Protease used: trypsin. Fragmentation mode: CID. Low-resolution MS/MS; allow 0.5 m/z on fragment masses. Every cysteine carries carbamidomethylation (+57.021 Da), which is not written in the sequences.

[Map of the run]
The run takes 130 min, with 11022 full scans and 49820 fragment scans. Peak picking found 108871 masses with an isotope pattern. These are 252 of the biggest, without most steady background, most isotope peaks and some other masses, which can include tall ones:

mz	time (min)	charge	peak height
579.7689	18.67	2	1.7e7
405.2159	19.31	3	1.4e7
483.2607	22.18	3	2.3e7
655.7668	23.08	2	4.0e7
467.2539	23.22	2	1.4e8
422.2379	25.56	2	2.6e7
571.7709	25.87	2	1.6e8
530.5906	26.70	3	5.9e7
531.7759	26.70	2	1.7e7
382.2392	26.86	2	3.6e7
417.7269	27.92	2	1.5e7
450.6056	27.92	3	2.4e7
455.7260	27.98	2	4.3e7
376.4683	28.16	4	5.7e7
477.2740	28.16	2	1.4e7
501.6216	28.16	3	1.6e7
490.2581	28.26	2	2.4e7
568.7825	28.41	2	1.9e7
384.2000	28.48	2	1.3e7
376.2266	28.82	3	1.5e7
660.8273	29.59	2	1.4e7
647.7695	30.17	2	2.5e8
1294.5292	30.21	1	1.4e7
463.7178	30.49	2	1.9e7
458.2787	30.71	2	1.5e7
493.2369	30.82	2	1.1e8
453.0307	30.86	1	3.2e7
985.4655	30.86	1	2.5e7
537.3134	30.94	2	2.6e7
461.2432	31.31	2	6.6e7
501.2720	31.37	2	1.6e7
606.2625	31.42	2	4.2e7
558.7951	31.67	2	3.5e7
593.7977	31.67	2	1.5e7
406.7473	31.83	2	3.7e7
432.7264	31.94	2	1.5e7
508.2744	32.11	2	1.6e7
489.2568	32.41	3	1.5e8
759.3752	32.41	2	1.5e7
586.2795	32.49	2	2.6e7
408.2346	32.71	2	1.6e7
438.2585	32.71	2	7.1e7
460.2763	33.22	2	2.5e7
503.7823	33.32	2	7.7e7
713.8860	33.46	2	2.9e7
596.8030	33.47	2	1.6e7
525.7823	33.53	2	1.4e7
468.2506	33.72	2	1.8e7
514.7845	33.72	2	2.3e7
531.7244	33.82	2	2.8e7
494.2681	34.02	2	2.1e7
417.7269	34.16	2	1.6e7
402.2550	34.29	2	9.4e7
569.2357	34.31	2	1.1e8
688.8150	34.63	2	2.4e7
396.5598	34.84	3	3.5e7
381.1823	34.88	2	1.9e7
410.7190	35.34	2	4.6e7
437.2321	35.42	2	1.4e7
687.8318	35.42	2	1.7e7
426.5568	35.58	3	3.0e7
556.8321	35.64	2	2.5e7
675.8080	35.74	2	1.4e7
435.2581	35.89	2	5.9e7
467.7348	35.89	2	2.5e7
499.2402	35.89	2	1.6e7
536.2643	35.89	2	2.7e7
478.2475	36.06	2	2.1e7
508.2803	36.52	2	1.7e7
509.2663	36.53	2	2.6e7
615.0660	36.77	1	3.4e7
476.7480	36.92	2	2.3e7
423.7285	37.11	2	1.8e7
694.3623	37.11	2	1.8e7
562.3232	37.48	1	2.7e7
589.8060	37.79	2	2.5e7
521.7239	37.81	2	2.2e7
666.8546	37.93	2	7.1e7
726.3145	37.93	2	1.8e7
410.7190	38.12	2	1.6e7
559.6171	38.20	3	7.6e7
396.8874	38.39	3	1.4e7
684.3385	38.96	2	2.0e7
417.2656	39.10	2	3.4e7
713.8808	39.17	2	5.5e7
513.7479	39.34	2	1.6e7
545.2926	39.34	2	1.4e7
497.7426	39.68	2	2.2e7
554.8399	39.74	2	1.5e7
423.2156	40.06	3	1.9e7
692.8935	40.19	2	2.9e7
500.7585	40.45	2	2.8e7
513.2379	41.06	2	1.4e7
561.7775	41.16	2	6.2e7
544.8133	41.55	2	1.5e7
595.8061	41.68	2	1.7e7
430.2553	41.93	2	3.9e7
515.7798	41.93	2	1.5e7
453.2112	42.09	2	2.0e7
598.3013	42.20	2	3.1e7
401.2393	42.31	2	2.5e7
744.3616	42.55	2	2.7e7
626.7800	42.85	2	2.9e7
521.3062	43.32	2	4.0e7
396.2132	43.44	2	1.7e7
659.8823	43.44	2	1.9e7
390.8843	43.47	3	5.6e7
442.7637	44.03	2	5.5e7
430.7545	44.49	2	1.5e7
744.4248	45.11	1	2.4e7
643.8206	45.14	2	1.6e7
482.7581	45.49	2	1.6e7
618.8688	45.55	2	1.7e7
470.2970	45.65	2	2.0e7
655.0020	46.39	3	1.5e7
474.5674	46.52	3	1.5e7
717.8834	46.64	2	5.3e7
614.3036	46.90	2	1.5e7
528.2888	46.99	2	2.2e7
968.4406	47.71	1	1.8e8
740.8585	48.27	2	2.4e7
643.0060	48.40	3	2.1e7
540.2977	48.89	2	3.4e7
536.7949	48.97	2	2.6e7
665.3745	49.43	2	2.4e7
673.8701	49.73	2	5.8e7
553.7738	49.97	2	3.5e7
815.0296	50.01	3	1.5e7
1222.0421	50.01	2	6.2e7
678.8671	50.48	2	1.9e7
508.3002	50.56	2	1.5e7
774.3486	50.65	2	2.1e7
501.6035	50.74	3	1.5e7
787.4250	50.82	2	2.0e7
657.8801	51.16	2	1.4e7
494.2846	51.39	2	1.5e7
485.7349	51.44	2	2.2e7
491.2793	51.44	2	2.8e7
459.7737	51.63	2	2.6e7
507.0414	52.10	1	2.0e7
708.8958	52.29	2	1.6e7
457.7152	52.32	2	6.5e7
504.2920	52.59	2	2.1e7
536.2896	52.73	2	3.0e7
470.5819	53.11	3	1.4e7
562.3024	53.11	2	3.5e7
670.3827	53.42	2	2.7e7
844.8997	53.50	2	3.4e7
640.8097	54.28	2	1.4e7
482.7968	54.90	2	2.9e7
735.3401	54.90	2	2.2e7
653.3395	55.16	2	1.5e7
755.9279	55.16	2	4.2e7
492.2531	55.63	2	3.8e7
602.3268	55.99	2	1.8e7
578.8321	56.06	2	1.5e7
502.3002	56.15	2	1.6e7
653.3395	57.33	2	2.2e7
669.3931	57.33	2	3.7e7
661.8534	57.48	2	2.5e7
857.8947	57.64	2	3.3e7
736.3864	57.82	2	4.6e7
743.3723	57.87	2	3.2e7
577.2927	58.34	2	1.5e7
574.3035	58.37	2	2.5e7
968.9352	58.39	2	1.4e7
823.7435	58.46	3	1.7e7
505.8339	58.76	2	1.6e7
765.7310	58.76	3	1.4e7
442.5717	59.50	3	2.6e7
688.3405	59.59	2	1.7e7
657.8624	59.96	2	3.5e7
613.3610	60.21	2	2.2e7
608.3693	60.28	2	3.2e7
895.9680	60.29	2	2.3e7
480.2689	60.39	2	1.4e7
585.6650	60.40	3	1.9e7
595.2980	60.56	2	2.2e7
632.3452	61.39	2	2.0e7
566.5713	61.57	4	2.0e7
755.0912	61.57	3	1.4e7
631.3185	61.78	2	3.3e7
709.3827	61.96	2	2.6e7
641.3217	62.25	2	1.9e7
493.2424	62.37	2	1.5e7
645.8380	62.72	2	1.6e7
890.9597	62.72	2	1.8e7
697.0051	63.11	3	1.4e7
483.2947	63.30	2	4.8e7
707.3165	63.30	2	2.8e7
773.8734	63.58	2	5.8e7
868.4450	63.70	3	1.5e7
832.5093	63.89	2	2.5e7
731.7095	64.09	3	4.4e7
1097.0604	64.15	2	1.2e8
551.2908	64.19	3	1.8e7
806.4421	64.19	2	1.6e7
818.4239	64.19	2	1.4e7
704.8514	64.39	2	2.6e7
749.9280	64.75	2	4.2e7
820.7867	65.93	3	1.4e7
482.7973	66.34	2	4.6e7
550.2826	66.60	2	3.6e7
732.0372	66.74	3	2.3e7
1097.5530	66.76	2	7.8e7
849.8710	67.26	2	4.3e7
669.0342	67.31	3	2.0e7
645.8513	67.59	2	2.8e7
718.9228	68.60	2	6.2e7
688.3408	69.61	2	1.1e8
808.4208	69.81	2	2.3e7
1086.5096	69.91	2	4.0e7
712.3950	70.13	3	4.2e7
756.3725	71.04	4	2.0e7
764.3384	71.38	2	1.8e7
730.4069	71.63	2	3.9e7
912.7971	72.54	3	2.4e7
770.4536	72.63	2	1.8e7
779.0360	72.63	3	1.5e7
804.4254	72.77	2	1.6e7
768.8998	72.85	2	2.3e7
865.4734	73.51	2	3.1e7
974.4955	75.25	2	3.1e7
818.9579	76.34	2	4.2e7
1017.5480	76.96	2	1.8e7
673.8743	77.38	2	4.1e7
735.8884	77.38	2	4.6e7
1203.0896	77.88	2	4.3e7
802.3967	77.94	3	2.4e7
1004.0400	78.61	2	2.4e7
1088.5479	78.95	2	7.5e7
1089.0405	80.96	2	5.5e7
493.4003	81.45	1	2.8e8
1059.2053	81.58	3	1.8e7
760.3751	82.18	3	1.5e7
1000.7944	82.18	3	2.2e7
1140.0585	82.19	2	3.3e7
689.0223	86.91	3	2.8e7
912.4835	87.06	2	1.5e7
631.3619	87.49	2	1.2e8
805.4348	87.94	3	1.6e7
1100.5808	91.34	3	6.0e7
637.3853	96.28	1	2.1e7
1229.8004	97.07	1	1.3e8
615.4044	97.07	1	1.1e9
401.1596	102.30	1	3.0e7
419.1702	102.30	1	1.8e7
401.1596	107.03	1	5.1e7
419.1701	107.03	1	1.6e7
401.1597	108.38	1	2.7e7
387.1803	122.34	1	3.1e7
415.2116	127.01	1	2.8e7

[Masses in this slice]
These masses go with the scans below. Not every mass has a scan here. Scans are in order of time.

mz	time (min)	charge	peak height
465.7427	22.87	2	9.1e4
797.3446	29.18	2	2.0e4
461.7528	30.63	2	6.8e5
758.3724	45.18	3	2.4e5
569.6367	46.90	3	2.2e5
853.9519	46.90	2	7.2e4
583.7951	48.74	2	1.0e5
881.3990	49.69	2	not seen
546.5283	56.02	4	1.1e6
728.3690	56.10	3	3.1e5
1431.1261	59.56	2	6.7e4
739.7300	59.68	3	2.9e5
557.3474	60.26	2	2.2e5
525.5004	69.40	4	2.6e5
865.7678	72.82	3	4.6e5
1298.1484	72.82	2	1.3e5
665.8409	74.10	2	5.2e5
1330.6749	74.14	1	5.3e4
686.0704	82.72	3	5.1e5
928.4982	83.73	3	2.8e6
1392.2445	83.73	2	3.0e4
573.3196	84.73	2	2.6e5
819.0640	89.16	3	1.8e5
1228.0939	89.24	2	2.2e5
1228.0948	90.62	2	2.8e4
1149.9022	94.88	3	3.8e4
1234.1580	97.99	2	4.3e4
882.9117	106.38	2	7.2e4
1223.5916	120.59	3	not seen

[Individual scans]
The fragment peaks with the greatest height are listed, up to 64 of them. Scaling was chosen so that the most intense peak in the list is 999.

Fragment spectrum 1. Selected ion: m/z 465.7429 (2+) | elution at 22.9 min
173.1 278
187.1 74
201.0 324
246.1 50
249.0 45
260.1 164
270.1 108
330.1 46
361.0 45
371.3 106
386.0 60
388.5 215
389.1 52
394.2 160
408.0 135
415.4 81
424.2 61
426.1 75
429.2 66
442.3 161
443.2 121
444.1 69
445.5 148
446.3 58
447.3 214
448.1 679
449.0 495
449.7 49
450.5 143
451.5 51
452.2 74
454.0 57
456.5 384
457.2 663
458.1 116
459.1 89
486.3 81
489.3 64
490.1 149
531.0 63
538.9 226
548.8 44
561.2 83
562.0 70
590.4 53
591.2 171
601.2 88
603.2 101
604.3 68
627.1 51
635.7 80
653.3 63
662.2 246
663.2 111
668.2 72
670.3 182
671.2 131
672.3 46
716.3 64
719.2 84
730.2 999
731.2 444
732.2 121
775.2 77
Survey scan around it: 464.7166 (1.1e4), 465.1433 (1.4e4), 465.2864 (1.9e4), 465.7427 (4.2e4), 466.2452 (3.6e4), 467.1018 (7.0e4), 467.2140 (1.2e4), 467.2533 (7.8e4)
Fragment matches:
- y6, 730.2
- y6 isotope, 731.2
- parent-H2O++, 456.5
- b2, 201.0
- a2, 173.1
- y2, 260.1
- y5, 601.2
- y4, 486.3
- y7++, 415.4
- b6-H2O, 653.3
- y3, 389.1
- b3, 330.1
Sequences that fit: {"TVEDPEIK": "high"}

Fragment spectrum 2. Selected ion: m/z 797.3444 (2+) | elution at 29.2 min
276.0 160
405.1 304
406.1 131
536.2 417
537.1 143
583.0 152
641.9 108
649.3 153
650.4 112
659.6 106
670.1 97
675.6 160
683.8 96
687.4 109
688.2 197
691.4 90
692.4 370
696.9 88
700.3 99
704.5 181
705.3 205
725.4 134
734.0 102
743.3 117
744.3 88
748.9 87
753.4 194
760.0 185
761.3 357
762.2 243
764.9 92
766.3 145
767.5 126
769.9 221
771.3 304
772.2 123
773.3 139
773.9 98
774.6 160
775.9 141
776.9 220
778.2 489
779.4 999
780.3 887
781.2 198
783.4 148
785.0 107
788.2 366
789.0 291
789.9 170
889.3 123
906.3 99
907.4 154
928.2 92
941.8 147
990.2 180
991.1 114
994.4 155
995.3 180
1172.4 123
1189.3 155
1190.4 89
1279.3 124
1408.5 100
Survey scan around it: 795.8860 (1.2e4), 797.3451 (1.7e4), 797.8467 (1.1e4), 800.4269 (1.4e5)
Fragment matches:
- y6, 778.2
- y4, 536.2
- parent-H2O++, 788.2
- y6-NH3, 761.3
- y3, 405.1
- y2, 276.0
- y8, 994.4
- b11, 1189.3
- y7, 907.4
- y5, 649.3
- b6-NH3, 583.0
- y4 isotope, 537.1
- y11, 1279.3
- y7-H2O, 889.3
- b11-NH3, 1172.4
- b7, 687.4
- y12, 1408.5
- b7-NH3, 670.1
- b9-NH3, 928.2
- b11 isotope, 1190.4
Sequences that fit: {"GQEGNNSEELMETR": "high"}

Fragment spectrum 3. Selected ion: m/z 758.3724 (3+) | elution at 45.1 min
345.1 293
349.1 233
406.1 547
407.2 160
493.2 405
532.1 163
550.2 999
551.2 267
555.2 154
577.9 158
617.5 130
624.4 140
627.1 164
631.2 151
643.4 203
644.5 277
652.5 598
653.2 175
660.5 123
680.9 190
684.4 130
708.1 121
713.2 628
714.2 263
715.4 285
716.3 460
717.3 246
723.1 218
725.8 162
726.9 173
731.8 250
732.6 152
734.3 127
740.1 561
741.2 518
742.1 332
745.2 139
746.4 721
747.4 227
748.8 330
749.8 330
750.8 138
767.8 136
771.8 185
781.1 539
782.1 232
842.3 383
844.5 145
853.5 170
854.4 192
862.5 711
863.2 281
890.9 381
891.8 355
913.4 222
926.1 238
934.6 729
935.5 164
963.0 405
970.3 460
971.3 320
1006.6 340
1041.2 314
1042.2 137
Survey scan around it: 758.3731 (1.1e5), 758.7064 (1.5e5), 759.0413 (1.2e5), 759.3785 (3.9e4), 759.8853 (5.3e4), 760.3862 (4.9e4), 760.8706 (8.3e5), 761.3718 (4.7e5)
Fragment matches:
- y6, 550.2
- b18++, 934.6
- b16++, 862.5
- y7, 713.2
- b12++, 652.5
- y4, 406.1
- b15++, 781.1
- y10, 970.3
- b14++, 716.3
- b19++, 963.0
- y5, 493.2
- y8, 842.3
- b17++, 890.9
- b20++, 1006.6
- y10 isotope, 971.3
- y6 isotope, 551.2
- y7 isotope, 714.2
- y3, 349.1
- y9, 913.4
- b12-H2O++, 643.4
- b13++, 680.9
- b15-H2O++, 771.8
- b16-H2O++, 853.5
- b5-NH3 or y6-H2O, 532.1
- y4 isotope, 407.2
- y12++, 577.9
Sequences that fit: {"YKEAGQDTIILAGAEYGSGSSR": "high"}

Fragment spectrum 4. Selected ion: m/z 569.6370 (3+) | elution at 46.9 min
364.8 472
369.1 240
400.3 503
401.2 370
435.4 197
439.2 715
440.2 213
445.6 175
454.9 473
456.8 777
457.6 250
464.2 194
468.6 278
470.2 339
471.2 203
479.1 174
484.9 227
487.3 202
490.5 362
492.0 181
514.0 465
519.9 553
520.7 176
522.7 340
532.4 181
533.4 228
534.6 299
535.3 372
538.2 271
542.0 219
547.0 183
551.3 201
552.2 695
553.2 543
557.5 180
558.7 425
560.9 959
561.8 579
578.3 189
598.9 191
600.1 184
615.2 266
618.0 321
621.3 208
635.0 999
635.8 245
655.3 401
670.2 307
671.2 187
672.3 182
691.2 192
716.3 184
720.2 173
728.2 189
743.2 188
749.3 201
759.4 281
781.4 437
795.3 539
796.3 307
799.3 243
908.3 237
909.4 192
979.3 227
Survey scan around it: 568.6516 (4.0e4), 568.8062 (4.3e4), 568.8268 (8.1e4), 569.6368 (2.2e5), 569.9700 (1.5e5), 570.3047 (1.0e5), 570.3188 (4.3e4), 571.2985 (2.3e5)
Fragment matches:
- b12++, 635.0
- b9++, 456.8
- y3, 439.2
- y4, 552.2
- y6, 795.3
- b8++, 400.3
- y7++, 454.9
- b7++, 364.8
- b10++, 514.0
- y8++, 490.5
- y6 isotope, 796.3
- b6, 615.2
- b8, 799.3
- y7, 908.3
- y8, 979.3
- y3 isotope, 440.2
- b11++, 578.3
- b13++, 716.3
- y9++, 547.0
Sequences that fit: {"KSN[Deamidated]GQVLAINEIYEK": "fairly high", "KSNGQ[Deamidated]VLAINEIYEK": "very low"}
The fragments leave the site open.

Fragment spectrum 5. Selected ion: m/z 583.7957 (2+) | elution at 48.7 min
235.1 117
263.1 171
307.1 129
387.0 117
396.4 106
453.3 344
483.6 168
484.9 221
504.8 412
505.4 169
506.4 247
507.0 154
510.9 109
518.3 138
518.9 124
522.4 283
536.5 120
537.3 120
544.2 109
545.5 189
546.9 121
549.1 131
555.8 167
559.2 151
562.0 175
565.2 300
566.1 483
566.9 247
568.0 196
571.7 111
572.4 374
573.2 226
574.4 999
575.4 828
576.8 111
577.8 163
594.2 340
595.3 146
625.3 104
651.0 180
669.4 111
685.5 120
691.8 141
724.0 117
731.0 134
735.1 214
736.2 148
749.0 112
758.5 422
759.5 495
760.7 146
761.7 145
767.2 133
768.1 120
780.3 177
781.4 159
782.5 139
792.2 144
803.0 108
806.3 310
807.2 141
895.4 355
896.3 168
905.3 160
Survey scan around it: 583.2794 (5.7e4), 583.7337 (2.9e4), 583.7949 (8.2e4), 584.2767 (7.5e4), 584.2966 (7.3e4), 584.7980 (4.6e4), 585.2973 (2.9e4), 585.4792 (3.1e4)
Fragment matches:
- parent-H2O++, 574.4
- b7, 758.5
- y8++, 504.8
- y7, 895.4
- y5, 594.2
- y6, 780.3
- y7 isotope, 896.3
- y5 isotope, 595.3
- b4, 387.0
Sequences that fit: {"SAIDWGQVYK": "high"}

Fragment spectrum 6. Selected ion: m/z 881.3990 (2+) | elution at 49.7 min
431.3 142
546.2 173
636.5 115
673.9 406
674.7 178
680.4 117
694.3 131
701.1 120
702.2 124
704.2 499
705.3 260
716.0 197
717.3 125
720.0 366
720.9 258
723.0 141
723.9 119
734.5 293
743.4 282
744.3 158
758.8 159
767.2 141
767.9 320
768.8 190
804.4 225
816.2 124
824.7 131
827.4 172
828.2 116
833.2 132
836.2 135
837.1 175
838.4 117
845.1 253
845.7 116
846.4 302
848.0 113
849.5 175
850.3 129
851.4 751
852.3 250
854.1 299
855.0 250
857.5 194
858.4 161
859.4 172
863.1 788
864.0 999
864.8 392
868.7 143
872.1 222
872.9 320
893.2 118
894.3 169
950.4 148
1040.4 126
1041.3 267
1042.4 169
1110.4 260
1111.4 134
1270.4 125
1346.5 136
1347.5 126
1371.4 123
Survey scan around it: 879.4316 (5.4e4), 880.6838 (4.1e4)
Fragment matches:
- y8, 851.4
- y7, 704.2
- y13++, 743.4
- b8-NH3, 1041.3
- y7 isotope, 705.3
- y10, 1110.4
- y8 isotope, 852.3
- y5, 546.2
- b7-NH3, 894.3
- b8-NH3 isotope, 1042.4
- y9, 950.4
- y4, 431.3
- y10 isotope, 1111.4
- b8-H2O, 1040.4
- y11, 1270.4
- y12 or b12-NH3, 1371.4
- b7-H2O, 893.2
Sequences that fit: {"LYNTCCVFGTDGNLK": "high"}

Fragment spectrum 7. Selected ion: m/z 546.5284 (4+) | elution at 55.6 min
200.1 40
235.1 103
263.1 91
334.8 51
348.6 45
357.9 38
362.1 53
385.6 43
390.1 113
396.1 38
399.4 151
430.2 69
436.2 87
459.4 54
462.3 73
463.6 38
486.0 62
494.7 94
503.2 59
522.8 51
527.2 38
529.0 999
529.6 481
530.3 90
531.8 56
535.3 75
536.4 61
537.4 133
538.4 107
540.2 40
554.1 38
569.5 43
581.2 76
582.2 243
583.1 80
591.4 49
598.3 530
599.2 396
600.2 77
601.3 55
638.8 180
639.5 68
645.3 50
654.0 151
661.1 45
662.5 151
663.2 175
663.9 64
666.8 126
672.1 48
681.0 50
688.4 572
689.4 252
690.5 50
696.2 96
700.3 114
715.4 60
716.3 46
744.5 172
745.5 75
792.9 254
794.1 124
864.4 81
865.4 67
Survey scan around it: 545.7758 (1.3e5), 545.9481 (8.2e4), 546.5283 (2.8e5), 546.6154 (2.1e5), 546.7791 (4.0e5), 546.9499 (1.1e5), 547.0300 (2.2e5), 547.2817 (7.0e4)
Fragment matches:
- y13+++, 529.0
- y10++, 598.3
- y13++, 792.9
- b5-NH3, 582.2
- y11++, 663.2
- y12++, 744.5
- y11-H2O++, 654.0
- y10+++, 399.4
- b6, 696.2
- b5-NH3 isotope, 583.1
- y6, 715.4
Sequences that fit: {"QNLGWPYEPFHVPEDVKK": "fairly high"}

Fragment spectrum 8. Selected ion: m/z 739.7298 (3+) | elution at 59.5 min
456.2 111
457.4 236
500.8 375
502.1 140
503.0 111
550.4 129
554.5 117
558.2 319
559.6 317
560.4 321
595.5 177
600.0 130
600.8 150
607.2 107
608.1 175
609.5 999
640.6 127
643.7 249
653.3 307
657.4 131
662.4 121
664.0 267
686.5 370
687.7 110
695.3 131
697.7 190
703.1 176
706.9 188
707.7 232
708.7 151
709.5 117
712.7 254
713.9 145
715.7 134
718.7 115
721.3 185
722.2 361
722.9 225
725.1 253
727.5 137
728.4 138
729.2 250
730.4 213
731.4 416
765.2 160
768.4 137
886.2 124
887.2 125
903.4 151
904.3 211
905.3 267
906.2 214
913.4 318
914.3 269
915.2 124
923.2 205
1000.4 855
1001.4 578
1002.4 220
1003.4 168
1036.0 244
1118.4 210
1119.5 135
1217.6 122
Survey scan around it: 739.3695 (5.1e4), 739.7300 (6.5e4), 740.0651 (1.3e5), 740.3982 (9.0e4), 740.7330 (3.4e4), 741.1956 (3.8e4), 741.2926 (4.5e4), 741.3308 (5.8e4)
Fragment matches:
- b11++, 609.5
- y9, 1000.4
- y9 isotope, 1001.4
- y9++, 500.8
- y8, 913.4
- b10++, 559.6
- b12++, 653.3
- b19++, 1036.0
- y8++, 457.4
- b10, 1118.4
- b17++ or y17-H2O++, 923.2
- y11++, 608.1
- b10 isotope, 1119.5
- y12++, 657.4
- y10++, 550.4
- b11, 1217.6
- b4, 456.2
Sequences that fit: {"RVVTIDGYVDVSPNEEALLK": "fairly high"}

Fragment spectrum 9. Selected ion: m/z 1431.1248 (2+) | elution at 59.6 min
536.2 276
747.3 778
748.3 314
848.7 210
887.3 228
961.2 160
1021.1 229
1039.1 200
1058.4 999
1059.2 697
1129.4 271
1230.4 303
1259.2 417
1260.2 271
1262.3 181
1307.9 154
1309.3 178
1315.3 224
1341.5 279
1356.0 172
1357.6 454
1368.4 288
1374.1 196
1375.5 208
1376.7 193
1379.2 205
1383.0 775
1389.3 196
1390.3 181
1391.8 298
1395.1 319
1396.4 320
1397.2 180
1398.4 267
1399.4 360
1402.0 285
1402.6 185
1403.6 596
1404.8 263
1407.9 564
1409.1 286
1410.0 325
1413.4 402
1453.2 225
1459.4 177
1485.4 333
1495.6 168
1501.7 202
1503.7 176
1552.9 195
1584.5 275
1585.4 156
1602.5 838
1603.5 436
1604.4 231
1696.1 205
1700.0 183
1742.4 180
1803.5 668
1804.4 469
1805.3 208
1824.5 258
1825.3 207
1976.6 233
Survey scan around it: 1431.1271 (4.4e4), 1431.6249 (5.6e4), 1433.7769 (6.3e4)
Fragment matches:
- y9, 1058.4
- y14, 1602.5
- y6, 747.3
- y9 isotope, 1059.2
- b15, 1803.5
- b15 isotope, 1804.4
- y14 isotope, 1603.5
- b10, 1259.2
- y6 isotope, 748.3
- y11, 1230.4
- y4, 536.2
- y14-H2O, 1584.5
- b10 isotope, 1260.2
- y10, 1129.4
- y8, 961.2
- y14-H2O isotope, 1585.4
Sequences that fit: {"KPEDWDDEEDGEWTAPTIPNPEYK": "fairly high"}

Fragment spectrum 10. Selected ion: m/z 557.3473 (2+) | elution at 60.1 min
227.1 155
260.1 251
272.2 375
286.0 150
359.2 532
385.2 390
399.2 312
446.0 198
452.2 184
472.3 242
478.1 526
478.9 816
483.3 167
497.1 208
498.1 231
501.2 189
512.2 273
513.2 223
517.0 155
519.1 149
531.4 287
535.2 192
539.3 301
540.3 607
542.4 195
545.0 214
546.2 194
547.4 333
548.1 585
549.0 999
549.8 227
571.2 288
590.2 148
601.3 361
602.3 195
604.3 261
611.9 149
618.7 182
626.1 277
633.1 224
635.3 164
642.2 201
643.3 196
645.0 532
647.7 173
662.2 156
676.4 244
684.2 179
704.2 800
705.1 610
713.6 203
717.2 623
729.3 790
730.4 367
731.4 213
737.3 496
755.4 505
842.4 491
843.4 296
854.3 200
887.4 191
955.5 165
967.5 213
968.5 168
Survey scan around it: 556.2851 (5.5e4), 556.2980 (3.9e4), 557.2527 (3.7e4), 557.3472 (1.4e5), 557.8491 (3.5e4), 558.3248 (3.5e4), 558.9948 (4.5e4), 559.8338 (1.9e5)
Fragment matches:
- y6, 729.3
- parent-H2O++, 548.1
- y3, 359.2
- y8++, 478.1
- b7, 755.4
- y7, 842.4
- b4, 385.2
- b3, 272.2
- y6 isotope, 730.4
- y5, 601.3
- y7 isotope, 843.4
- y2, 260.1
- y4, 472.3
- b9, 967.5
- b6, 642.2
- b8, 854.3
- b9 isotope, 968.5
- y8, 955.5
Sequences that fit: {"SALLQELVIK": "high"}

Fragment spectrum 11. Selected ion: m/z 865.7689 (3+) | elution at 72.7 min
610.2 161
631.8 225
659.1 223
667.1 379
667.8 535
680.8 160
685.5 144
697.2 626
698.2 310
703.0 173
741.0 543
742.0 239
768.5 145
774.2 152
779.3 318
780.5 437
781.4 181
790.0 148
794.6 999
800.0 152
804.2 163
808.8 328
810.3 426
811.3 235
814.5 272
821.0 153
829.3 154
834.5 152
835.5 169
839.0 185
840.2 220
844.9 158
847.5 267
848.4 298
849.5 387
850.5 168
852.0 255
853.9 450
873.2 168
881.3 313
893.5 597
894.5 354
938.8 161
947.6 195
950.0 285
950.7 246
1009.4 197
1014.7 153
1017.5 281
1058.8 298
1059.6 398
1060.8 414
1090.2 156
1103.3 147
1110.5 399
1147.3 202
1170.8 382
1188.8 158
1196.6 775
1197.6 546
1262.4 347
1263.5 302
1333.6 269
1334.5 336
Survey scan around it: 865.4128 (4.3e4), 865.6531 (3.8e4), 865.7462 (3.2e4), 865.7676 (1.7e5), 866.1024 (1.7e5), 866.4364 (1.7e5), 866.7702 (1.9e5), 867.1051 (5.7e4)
Fragment matches:
- b24++, 1196.6
- y7, 697.2
- b18++, 893.5
- y14++, 741.0
- y13++, 667.8
- y8, 810.3
- y21++, 1060.8
- b13, 1262.4
- y9, 881.3
- y7 isotope, 698.2
- b13 isotope, 1263.5
- b19++, 950.0
- y13, 1333.6
- y8 isotope, 811.3
- b13++, 631.8
- b23++, 1147.3
- y10, 1009.4
- b8, 703.0
- b10, 873.2
- y6, 610.2
- b9, 774.2
Sequences that fit: {"MTGADGGLAVNQFPLNQAISSYGVGK": "fairly high"}

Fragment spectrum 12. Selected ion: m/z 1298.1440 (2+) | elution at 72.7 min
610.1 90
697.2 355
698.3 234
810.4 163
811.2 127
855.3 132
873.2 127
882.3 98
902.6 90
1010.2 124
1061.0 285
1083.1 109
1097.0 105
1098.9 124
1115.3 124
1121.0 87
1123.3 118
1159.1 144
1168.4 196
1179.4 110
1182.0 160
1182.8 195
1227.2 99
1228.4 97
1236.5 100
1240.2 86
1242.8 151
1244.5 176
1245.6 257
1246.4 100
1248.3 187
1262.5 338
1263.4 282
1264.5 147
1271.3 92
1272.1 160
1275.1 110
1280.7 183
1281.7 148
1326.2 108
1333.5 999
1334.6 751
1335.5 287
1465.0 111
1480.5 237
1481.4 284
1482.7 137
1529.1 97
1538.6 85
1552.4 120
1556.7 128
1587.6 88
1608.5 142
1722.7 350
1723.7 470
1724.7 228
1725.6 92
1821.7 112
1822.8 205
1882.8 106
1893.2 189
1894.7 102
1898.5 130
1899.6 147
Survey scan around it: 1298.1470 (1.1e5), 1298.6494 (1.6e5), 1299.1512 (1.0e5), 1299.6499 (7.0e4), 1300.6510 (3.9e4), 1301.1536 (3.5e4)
The same neutral mass as scan 11, at another charge and at about the same time. Shared peaks include that scan's b10, b13, y6, y7, y8 and y13.
Fragment matches:
- y13, 1333.5
- y13 isotope, 1334.6
- y7, 697.2
- y16, 1722.7
- b13, 1262.5
- b13 isotope, 1263.4
- b13-NH3, 1245.6
- y14, 1480.5
- b13-H2O, 1244.5
- y8, 810.4
- y24++, 1182.0
- y15, 1608.5
- b10-H2O, 855.3
- b10, 873.2
- b12, 1115.3
- y11, 1123.3
- y17, 1821.7
- b13-NH3 isotope, 1246.4
- y12, 1236.5
- y6, 610.1
Sequences that fit: {"MTGADGGLAVNQFPLNQAISSYGVGK": "high"}

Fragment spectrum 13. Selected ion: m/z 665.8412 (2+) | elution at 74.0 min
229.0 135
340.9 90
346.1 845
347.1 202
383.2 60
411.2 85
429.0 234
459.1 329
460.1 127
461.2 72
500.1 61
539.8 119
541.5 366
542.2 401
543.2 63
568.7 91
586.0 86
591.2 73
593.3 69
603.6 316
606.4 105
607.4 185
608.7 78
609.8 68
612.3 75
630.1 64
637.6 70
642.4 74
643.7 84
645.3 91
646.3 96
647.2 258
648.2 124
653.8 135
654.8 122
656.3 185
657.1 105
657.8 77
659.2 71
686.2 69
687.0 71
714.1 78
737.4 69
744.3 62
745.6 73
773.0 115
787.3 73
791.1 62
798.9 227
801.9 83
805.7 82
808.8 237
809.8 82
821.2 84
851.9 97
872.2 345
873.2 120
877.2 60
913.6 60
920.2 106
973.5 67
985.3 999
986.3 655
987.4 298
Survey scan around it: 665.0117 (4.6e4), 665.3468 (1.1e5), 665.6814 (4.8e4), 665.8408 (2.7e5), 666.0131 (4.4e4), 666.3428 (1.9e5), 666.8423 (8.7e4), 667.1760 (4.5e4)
Fragment matches:
- b9, 985.3
- y3, 346.1
- b9 isotope, 986.3
- b8, 872.2
- y4, 459.1
- y4 isotope, 460.1
- b8 isotope, 873.2
- y8, 920.2
- y6, 645.3
- b4, 411.2
- y7-H2O, 787.3
- b6, 686.2
- a4, 383.2
Sequences that fit: {"VVIVDCGELPMV": "fairly high"}

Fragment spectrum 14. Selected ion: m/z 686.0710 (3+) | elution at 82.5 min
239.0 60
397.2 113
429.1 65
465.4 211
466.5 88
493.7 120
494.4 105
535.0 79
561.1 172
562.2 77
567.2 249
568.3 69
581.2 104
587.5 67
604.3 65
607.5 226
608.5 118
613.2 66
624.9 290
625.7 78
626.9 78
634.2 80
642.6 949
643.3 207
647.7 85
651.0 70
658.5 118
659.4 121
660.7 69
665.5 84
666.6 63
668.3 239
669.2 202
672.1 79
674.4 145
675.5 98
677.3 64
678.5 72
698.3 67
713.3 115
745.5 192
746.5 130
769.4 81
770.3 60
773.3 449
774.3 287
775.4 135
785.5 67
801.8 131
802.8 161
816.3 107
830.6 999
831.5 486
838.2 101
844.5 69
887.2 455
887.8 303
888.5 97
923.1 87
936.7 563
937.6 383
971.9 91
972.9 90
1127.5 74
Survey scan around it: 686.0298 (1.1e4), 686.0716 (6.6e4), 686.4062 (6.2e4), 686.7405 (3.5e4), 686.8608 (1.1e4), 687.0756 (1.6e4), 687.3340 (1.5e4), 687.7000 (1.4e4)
Fragment matches:
- y15++, 830.6
- b12++, 642.6
- y17++, 936.7
- y16++, 887.2
- y7, 773.3
- y17+++, 624.9
- y7 isotope, 774.3
- b6, 567.2
- y11++, 607.5
- y8++, 465.4
- y13++, 745.5
- y5, 561.1
- y14++, 801.8
- y9++, 493.7
- b4, 397.2
- y18++, 971.9
- y14+++, 535.0
- y5 isotope, 562.2
- b11, 1127.5
- b6 isotope, 568.3
Sequences that fit: {"IAVIGLLYNLGRPDPFLGK": "high"}

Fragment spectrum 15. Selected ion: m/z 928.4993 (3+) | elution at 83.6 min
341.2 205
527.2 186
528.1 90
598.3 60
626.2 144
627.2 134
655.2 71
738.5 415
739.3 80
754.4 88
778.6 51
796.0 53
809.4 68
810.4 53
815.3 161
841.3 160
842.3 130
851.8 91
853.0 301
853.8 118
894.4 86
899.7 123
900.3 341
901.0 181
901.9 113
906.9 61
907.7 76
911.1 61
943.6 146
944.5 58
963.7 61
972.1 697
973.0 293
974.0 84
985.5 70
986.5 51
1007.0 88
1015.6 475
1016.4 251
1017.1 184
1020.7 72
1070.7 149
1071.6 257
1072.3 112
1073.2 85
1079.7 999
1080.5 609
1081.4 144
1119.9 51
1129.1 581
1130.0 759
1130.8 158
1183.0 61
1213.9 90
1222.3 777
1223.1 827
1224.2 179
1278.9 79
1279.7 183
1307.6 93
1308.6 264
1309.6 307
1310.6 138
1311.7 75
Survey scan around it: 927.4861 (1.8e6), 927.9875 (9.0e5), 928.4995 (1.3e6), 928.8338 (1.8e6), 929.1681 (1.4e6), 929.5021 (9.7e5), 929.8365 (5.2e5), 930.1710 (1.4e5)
Fragment matches:
- y19++, 1079.7
- y21++, 1222.3
- y17++, 972.1
- y20++, 1129.1
- y18++, 1015.6
- y12++, 738.5
- y15++, 900.3
- y22+++, 853.0
- b12, 1308.6
- b3, 341.2
- b4, 527.2
- y21+++, 815.3
- b7, 841.3
- y19-H2O++, 1070.7
- y16++, 943.6
- b5, 626.2
- y14++, 851.8
- b6, 754.4
- y22++, 1278.9
- b9, 985.5
- b9 isotope, 986.5
Sequences that fit: {"NLLWVQSGSPLIPLSEFREPEIMK": "fairly high"}

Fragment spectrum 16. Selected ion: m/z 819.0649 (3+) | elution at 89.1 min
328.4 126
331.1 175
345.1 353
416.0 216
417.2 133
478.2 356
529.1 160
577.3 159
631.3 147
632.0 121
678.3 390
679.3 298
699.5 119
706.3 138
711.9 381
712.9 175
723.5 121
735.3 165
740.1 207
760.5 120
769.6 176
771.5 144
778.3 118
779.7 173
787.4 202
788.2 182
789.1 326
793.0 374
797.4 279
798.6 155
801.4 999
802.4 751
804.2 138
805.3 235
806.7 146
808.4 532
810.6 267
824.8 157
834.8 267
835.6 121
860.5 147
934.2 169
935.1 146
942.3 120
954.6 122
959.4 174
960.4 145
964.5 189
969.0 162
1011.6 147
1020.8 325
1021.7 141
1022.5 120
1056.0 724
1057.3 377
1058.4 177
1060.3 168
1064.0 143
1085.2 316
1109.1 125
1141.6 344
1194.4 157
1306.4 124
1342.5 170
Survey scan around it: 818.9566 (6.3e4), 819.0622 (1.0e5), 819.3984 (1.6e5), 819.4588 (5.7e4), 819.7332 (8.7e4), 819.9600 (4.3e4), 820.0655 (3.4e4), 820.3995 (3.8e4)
Fragment matches:
- b19++, 1056.0
- y10, 1057.3
- y3, 345.1
- y18++ or b18++, 1020.8
- y15++ or b15++, 834.8
- y4, 416.0
- y7, 787.4
- y10 isotope, 1058.4
- b8, 934.2
- b13++, 735.3
- y5, 529.1
- b10, 1194.4
- b18-H2O++, 1011.6
- y12++, 631.3
Sequences that fit: {"EEVGEENFFLFGAQAEEIAGLR": "fairly high"}

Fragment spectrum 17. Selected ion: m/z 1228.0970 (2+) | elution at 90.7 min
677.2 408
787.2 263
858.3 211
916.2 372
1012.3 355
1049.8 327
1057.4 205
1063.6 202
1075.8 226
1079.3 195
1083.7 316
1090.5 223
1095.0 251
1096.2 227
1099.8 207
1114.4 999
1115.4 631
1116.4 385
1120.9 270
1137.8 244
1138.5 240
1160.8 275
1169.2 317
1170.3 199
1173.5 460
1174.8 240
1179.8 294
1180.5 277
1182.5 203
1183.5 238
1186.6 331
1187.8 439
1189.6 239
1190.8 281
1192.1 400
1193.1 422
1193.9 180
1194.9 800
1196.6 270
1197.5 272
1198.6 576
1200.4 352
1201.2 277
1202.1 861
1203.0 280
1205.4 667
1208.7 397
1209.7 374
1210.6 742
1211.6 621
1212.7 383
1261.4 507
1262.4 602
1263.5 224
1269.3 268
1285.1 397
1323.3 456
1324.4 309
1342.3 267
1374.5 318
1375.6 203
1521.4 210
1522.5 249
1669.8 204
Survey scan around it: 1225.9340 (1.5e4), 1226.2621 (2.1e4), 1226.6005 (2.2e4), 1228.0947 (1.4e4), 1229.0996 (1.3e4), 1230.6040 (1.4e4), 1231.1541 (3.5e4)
Fragment matches:
- y11, 1114.4
- y11 isotope, 1115.4
- y12, 1261.4
- b8-H2O, 916.2
- y19++, 1049.8
- y13, 1374.5
- y7 or b7, 787.2
- y8, 858.3
- y10, 1057.4
- y13 isotope, 1375.6
Sequences that fit: {"EEVGEENFFLFGAQAEEIAGLR": "fairly high"}

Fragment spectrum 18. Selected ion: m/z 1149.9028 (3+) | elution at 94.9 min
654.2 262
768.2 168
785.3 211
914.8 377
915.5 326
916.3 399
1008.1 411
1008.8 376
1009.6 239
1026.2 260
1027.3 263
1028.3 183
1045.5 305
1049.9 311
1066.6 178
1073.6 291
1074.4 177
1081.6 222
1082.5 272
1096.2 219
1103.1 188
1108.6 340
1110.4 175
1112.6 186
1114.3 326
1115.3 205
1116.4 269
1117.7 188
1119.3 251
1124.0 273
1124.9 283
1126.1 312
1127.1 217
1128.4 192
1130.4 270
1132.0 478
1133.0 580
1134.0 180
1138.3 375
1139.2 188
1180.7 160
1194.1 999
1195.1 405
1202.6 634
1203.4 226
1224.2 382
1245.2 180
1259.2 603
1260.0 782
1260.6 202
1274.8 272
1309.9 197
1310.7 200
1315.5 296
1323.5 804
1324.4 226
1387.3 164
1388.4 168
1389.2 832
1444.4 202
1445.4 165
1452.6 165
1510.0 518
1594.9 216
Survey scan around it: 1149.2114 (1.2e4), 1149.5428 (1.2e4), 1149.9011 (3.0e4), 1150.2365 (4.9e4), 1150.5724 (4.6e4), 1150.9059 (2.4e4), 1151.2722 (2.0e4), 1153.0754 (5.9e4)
Fragment matches:
- y24++, 1389.2
- y23++, 1323.5
- y21++, 1202.6
- y22++, 1259.2
- y26++, 1510.0
- y18++, 1008.1
- y16++, 914.8
- y20++, 1138.3
- y27+++, 1049.9
- b6-H2O, 654.2
- y19++, 1081.6
- b28++, 1594.9
- b7-H2O, 785.3
- b19-H2O++, 1103.1
- y10, 1112.6
- y25++, 1452.6
Sequences that fit: {"ETAQNQMQIQNFGEPFFLVIHEGETLADIK": "fairly high"}

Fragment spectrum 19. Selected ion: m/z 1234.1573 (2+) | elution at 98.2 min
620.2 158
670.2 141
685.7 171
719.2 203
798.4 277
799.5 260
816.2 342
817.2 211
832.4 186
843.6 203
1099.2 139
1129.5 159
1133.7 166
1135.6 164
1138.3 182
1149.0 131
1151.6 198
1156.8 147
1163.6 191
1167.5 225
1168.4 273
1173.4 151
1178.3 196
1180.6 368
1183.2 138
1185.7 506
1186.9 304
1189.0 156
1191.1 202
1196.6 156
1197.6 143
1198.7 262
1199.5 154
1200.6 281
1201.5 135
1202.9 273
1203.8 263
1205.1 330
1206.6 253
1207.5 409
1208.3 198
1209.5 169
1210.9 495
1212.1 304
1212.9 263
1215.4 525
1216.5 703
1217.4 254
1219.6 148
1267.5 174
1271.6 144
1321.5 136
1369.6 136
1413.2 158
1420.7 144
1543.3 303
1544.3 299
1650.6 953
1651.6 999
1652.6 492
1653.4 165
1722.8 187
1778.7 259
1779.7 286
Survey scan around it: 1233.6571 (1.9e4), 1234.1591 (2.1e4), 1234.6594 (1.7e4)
Fragment matches:
- y15 isotope, 1651.6
- y15, 1650.6
- b9, 816.2
- y17 isotope, 1779.7
- b12, 1200.6
- b9-H2O, 798.4
- y17, 1778.7
- y11, 1167.5
- b9 isotope, 817.2
- y7, 719.2
- y8, 832.4
- y6, 620.2
- b7-H2O, 670.2
- b11, 1099.2
- b12 isotope, 1201.5
Sequences that fit: {"SAILGFVGAPWTVATYIVEGGTTR at M+1": "low", "PSSLCRDAPVPLPLFFPNRQR": "very low"}
More than one sequence is compatible with the scan.

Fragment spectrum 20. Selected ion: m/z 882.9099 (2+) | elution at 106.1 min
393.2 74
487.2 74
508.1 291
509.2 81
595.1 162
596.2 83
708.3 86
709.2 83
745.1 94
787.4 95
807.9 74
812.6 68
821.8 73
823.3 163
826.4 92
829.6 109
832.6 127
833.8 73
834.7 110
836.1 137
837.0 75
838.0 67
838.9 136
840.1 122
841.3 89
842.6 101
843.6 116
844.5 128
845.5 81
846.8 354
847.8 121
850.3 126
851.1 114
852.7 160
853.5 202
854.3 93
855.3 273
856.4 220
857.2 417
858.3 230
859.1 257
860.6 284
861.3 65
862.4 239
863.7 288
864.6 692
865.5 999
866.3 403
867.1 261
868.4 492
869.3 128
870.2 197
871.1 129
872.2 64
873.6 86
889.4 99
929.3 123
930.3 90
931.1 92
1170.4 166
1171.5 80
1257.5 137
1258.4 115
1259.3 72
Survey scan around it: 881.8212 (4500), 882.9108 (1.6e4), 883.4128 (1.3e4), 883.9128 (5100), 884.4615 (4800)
Fragment matches:
- y4, 508.1
- b10, 1170.4
- y5, 595.1
- y7, 836.1
- b11, 1257.5
- b8, 929.3
- b11 isotope, 1258.4
- b6, 745.1
- b8 isotope, 930.3
- y6, 708.3
- y5 isotope, 596.2
- y4 isotope, 509.2
- b10 isotope, 1171.5
- y7 isotope, 837.0
- y3, 393.2
- b4, 487.2
Sequences that fit: {"[Acetyl]-MEAIEELAQLSDSMR": "fairly high"}

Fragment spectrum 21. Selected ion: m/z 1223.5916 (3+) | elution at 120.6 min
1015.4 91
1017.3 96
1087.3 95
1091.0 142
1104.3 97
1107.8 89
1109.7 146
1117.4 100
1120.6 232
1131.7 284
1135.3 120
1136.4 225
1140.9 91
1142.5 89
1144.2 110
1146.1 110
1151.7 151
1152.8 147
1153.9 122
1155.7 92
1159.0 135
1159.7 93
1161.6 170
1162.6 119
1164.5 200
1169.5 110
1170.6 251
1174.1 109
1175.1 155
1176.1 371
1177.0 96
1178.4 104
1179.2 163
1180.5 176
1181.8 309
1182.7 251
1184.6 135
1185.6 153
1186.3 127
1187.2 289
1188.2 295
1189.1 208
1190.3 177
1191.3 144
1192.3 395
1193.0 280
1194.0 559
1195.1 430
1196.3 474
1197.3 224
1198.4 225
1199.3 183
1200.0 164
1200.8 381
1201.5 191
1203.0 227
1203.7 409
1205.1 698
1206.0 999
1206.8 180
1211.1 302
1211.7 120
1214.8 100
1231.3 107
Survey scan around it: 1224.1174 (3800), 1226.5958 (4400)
Fragment matches: none made
Sequences that fit: not identified

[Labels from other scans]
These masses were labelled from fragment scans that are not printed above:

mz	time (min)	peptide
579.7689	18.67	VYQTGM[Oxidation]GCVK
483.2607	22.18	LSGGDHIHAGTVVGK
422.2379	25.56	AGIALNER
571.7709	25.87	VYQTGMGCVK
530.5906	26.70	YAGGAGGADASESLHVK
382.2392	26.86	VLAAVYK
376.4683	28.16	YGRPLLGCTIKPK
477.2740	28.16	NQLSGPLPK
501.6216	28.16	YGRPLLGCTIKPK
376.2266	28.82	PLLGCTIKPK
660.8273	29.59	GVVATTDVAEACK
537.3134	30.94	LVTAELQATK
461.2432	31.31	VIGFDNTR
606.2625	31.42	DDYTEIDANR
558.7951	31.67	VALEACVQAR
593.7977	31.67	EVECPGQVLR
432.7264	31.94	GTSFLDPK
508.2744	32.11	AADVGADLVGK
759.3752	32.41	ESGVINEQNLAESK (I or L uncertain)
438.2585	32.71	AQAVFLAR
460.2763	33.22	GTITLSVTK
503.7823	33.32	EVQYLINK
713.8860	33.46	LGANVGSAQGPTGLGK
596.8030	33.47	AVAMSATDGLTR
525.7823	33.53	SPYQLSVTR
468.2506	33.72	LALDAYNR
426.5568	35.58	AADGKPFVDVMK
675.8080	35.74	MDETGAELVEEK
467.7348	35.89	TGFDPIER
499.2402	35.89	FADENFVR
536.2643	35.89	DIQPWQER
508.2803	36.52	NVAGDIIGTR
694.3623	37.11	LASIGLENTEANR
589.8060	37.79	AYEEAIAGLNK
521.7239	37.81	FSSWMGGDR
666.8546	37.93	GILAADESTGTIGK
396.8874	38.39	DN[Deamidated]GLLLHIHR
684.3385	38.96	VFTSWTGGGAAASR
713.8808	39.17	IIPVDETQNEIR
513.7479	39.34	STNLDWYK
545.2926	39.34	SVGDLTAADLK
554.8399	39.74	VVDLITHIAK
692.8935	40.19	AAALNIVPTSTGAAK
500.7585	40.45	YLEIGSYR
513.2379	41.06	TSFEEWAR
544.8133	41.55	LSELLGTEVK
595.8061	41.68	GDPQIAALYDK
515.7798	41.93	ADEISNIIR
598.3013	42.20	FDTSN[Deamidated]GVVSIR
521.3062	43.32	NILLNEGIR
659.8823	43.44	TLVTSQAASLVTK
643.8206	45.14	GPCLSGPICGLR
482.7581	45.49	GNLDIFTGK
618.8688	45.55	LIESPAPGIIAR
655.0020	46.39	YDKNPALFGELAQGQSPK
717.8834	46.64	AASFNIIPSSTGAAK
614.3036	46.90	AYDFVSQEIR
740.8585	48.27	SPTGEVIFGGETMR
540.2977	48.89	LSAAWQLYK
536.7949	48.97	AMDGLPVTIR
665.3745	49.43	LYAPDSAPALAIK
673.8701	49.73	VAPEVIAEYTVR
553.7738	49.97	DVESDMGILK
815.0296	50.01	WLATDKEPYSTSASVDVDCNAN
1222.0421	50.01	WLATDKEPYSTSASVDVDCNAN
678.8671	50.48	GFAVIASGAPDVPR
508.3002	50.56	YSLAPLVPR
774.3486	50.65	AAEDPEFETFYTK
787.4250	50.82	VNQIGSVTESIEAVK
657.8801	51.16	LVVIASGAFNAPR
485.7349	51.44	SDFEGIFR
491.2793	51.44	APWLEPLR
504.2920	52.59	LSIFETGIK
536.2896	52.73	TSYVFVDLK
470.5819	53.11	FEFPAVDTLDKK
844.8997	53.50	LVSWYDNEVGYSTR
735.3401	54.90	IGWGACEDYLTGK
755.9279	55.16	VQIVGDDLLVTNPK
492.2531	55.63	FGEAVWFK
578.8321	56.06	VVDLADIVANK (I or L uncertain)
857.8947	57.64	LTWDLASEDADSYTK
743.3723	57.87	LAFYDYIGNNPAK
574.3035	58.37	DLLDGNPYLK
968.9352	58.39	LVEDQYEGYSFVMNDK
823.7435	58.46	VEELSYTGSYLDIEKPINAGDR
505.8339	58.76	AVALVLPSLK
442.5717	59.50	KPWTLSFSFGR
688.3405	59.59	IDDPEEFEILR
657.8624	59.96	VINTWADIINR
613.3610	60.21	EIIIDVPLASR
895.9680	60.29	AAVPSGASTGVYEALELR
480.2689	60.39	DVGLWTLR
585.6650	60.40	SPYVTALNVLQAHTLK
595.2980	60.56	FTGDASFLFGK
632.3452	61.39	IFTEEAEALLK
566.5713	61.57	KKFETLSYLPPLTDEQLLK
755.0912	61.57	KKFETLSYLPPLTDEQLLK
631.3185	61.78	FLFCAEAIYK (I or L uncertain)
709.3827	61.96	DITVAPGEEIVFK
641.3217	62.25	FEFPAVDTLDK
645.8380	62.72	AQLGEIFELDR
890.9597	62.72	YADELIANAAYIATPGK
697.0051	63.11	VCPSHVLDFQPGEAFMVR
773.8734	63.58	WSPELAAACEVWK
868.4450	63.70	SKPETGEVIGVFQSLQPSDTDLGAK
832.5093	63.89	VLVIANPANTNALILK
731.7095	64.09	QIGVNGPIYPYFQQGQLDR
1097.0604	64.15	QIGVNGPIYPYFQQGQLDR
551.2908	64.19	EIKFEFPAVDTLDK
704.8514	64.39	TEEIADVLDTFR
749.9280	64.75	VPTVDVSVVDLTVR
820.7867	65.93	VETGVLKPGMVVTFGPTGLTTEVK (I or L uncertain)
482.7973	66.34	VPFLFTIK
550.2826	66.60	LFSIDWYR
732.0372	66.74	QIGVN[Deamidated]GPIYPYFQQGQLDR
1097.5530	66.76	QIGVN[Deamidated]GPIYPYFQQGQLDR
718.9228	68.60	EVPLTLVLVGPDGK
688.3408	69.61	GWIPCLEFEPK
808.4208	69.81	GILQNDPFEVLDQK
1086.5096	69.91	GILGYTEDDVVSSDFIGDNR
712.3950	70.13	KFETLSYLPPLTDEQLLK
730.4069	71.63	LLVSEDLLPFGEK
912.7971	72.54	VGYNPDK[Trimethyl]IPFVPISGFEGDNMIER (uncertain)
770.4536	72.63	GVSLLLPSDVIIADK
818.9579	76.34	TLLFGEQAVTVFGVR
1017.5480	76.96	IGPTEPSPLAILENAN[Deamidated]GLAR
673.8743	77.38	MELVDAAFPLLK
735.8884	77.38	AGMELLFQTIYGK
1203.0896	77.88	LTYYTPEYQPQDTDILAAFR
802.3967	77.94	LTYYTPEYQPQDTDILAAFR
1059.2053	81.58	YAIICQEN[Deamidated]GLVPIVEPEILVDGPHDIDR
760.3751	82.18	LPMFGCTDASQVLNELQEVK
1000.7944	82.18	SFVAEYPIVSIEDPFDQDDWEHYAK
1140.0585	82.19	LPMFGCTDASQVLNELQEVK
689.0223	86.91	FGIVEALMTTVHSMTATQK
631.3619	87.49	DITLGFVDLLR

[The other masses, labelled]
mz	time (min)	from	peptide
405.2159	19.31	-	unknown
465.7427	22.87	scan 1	TVEDPEIK
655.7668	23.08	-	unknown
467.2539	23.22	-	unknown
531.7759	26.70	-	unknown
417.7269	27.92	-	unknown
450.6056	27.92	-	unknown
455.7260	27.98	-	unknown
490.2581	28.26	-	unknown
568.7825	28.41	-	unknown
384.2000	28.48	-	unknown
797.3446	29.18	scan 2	GQEGNNSEELMETR
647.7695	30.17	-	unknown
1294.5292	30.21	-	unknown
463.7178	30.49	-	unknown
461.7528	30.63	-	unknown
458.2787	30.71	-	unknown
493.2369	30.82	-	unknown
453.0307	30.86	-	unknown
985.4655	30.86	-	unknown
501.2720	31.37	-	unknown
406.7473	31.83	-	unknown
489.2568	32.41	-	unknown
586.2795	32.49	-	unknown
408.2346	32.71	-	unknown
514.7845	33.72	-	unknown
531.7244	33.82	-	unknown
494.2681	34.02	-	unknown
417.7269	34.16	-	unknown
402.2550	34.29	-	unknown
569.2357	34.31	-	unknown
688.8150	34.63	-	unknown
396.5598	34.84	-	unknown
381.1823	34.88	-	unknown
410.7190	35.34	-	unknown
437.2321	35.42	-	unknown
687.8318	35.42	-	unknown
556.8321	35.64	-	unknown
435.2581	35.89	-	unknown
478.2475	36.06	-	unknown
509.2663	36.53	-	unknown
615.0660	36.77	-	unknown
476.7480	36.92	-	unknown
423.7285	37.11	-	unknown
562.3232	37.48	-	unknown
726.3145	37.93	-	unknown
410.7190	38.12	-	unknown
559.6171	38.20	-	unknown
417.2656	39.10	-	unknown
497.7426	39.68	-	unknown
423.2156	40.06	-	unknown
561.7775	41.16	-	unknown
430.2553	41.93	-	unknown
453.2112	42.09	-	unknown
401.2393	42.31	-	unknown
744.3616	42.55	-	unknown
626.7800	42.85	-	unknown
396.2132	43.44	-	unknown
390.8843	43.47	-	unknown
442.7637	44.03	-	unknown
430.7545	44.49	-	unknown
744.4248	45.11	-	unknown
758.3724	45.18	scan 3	YKEAGQDTIILAGAEYGSGSSR
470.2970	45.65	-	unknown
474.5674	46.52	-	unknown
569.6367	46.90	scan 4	KSN[Deamidated]GQVLAINEIYEK (site uncertain)
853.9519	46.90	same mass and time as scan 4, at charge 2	KSN[Deamidated]GQVLAINEIYEK (site uncertain)
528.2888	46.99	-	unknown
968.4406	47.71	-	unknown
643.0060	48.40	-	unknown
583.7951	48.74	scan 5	SAIDWGQVYK
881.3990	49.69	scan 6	LYNTCCVFGTDGNLK
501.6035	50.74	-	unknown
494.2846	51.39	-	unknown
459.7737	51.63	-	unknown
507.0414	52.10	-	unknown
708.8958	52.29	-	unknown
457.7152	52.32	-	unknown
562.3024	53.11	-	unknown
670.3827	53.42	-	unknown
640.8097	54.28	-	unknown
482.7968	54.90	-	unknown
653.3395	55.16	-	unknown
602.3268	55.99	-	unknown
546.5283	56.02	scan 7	QNLGWPYEPFHVPEDVKK
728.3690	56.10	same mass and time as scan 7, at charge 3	QNLGWPYEPFHVPEDVKK
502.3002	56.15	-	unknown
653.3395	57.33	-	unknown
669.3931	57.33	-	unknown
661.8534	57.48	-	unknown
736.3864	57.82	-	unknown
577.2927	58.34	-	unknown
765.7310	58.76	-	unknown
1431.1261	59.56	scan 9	KPEDWDDEEDGEWTAPTIPNPEYK
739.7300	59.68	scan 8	RVVTIDGYVDVSPNEEALLK
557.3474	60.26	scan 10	SALLQELVIK
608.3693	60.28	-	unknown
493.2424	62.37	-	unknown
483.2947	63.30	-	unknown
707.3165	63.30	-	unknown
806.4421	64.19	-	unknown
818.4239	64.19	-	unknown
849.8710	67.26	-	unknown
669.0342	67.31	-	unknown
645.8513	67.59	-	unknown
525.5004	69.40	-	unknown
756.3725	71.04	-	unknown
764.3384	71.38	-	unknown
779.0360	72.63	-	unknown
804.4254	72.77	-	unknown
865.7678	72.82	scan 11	MTGADGGLAVNQFPLNQAISSYGVGK
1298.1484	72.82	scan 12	MTGADGGLAVNQFPLNQAISSYGVGK
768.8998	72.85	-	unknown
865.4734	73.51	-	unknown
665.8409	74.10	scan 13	VVIVDCGELPMV
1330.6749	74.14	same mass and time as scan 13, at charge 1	VVIVDCGELPMV
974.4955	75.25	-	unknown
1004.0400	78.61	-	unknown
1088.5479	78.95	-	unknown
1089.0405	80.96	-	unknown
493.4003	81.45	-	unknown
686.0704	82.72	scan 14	IAVIGLLYNLGRPDPFLGK
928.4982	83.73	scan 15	NLLWVQSGSPLIPLSEFREPEIMK
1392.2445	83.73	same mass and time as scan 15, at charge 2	NLLWVQSGSPLIPLSEFREPEIMK
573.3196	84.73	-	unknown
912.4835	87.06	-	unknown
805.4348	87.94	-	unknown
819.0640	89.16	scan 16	EEVGEENFFLFGAQAEEIAGLR
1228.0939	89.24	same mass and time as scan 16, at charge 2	EEVGEENFFLFGAQAEEIAGLR
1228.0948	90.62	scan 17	EEVGEENFFLFGAQAEEIAGLR
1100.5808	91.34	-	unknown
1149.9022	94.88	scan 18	ETAQNQMQIQNFGEPFFLVIHEGETLADIK
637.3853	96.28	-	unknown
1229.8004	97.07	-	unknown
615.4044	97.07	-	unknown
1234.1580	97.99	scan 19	SAILGFVGAPWTVATYIVEGGTTR at M+1 (only a guess)
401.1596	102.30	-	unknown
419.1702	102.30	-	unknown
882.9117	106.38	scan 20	[Acetyl]-MEAIEELAQLSDSMR
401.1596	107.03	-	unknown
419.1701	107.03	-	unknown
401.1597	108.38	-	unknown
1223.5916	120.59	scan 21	unknown
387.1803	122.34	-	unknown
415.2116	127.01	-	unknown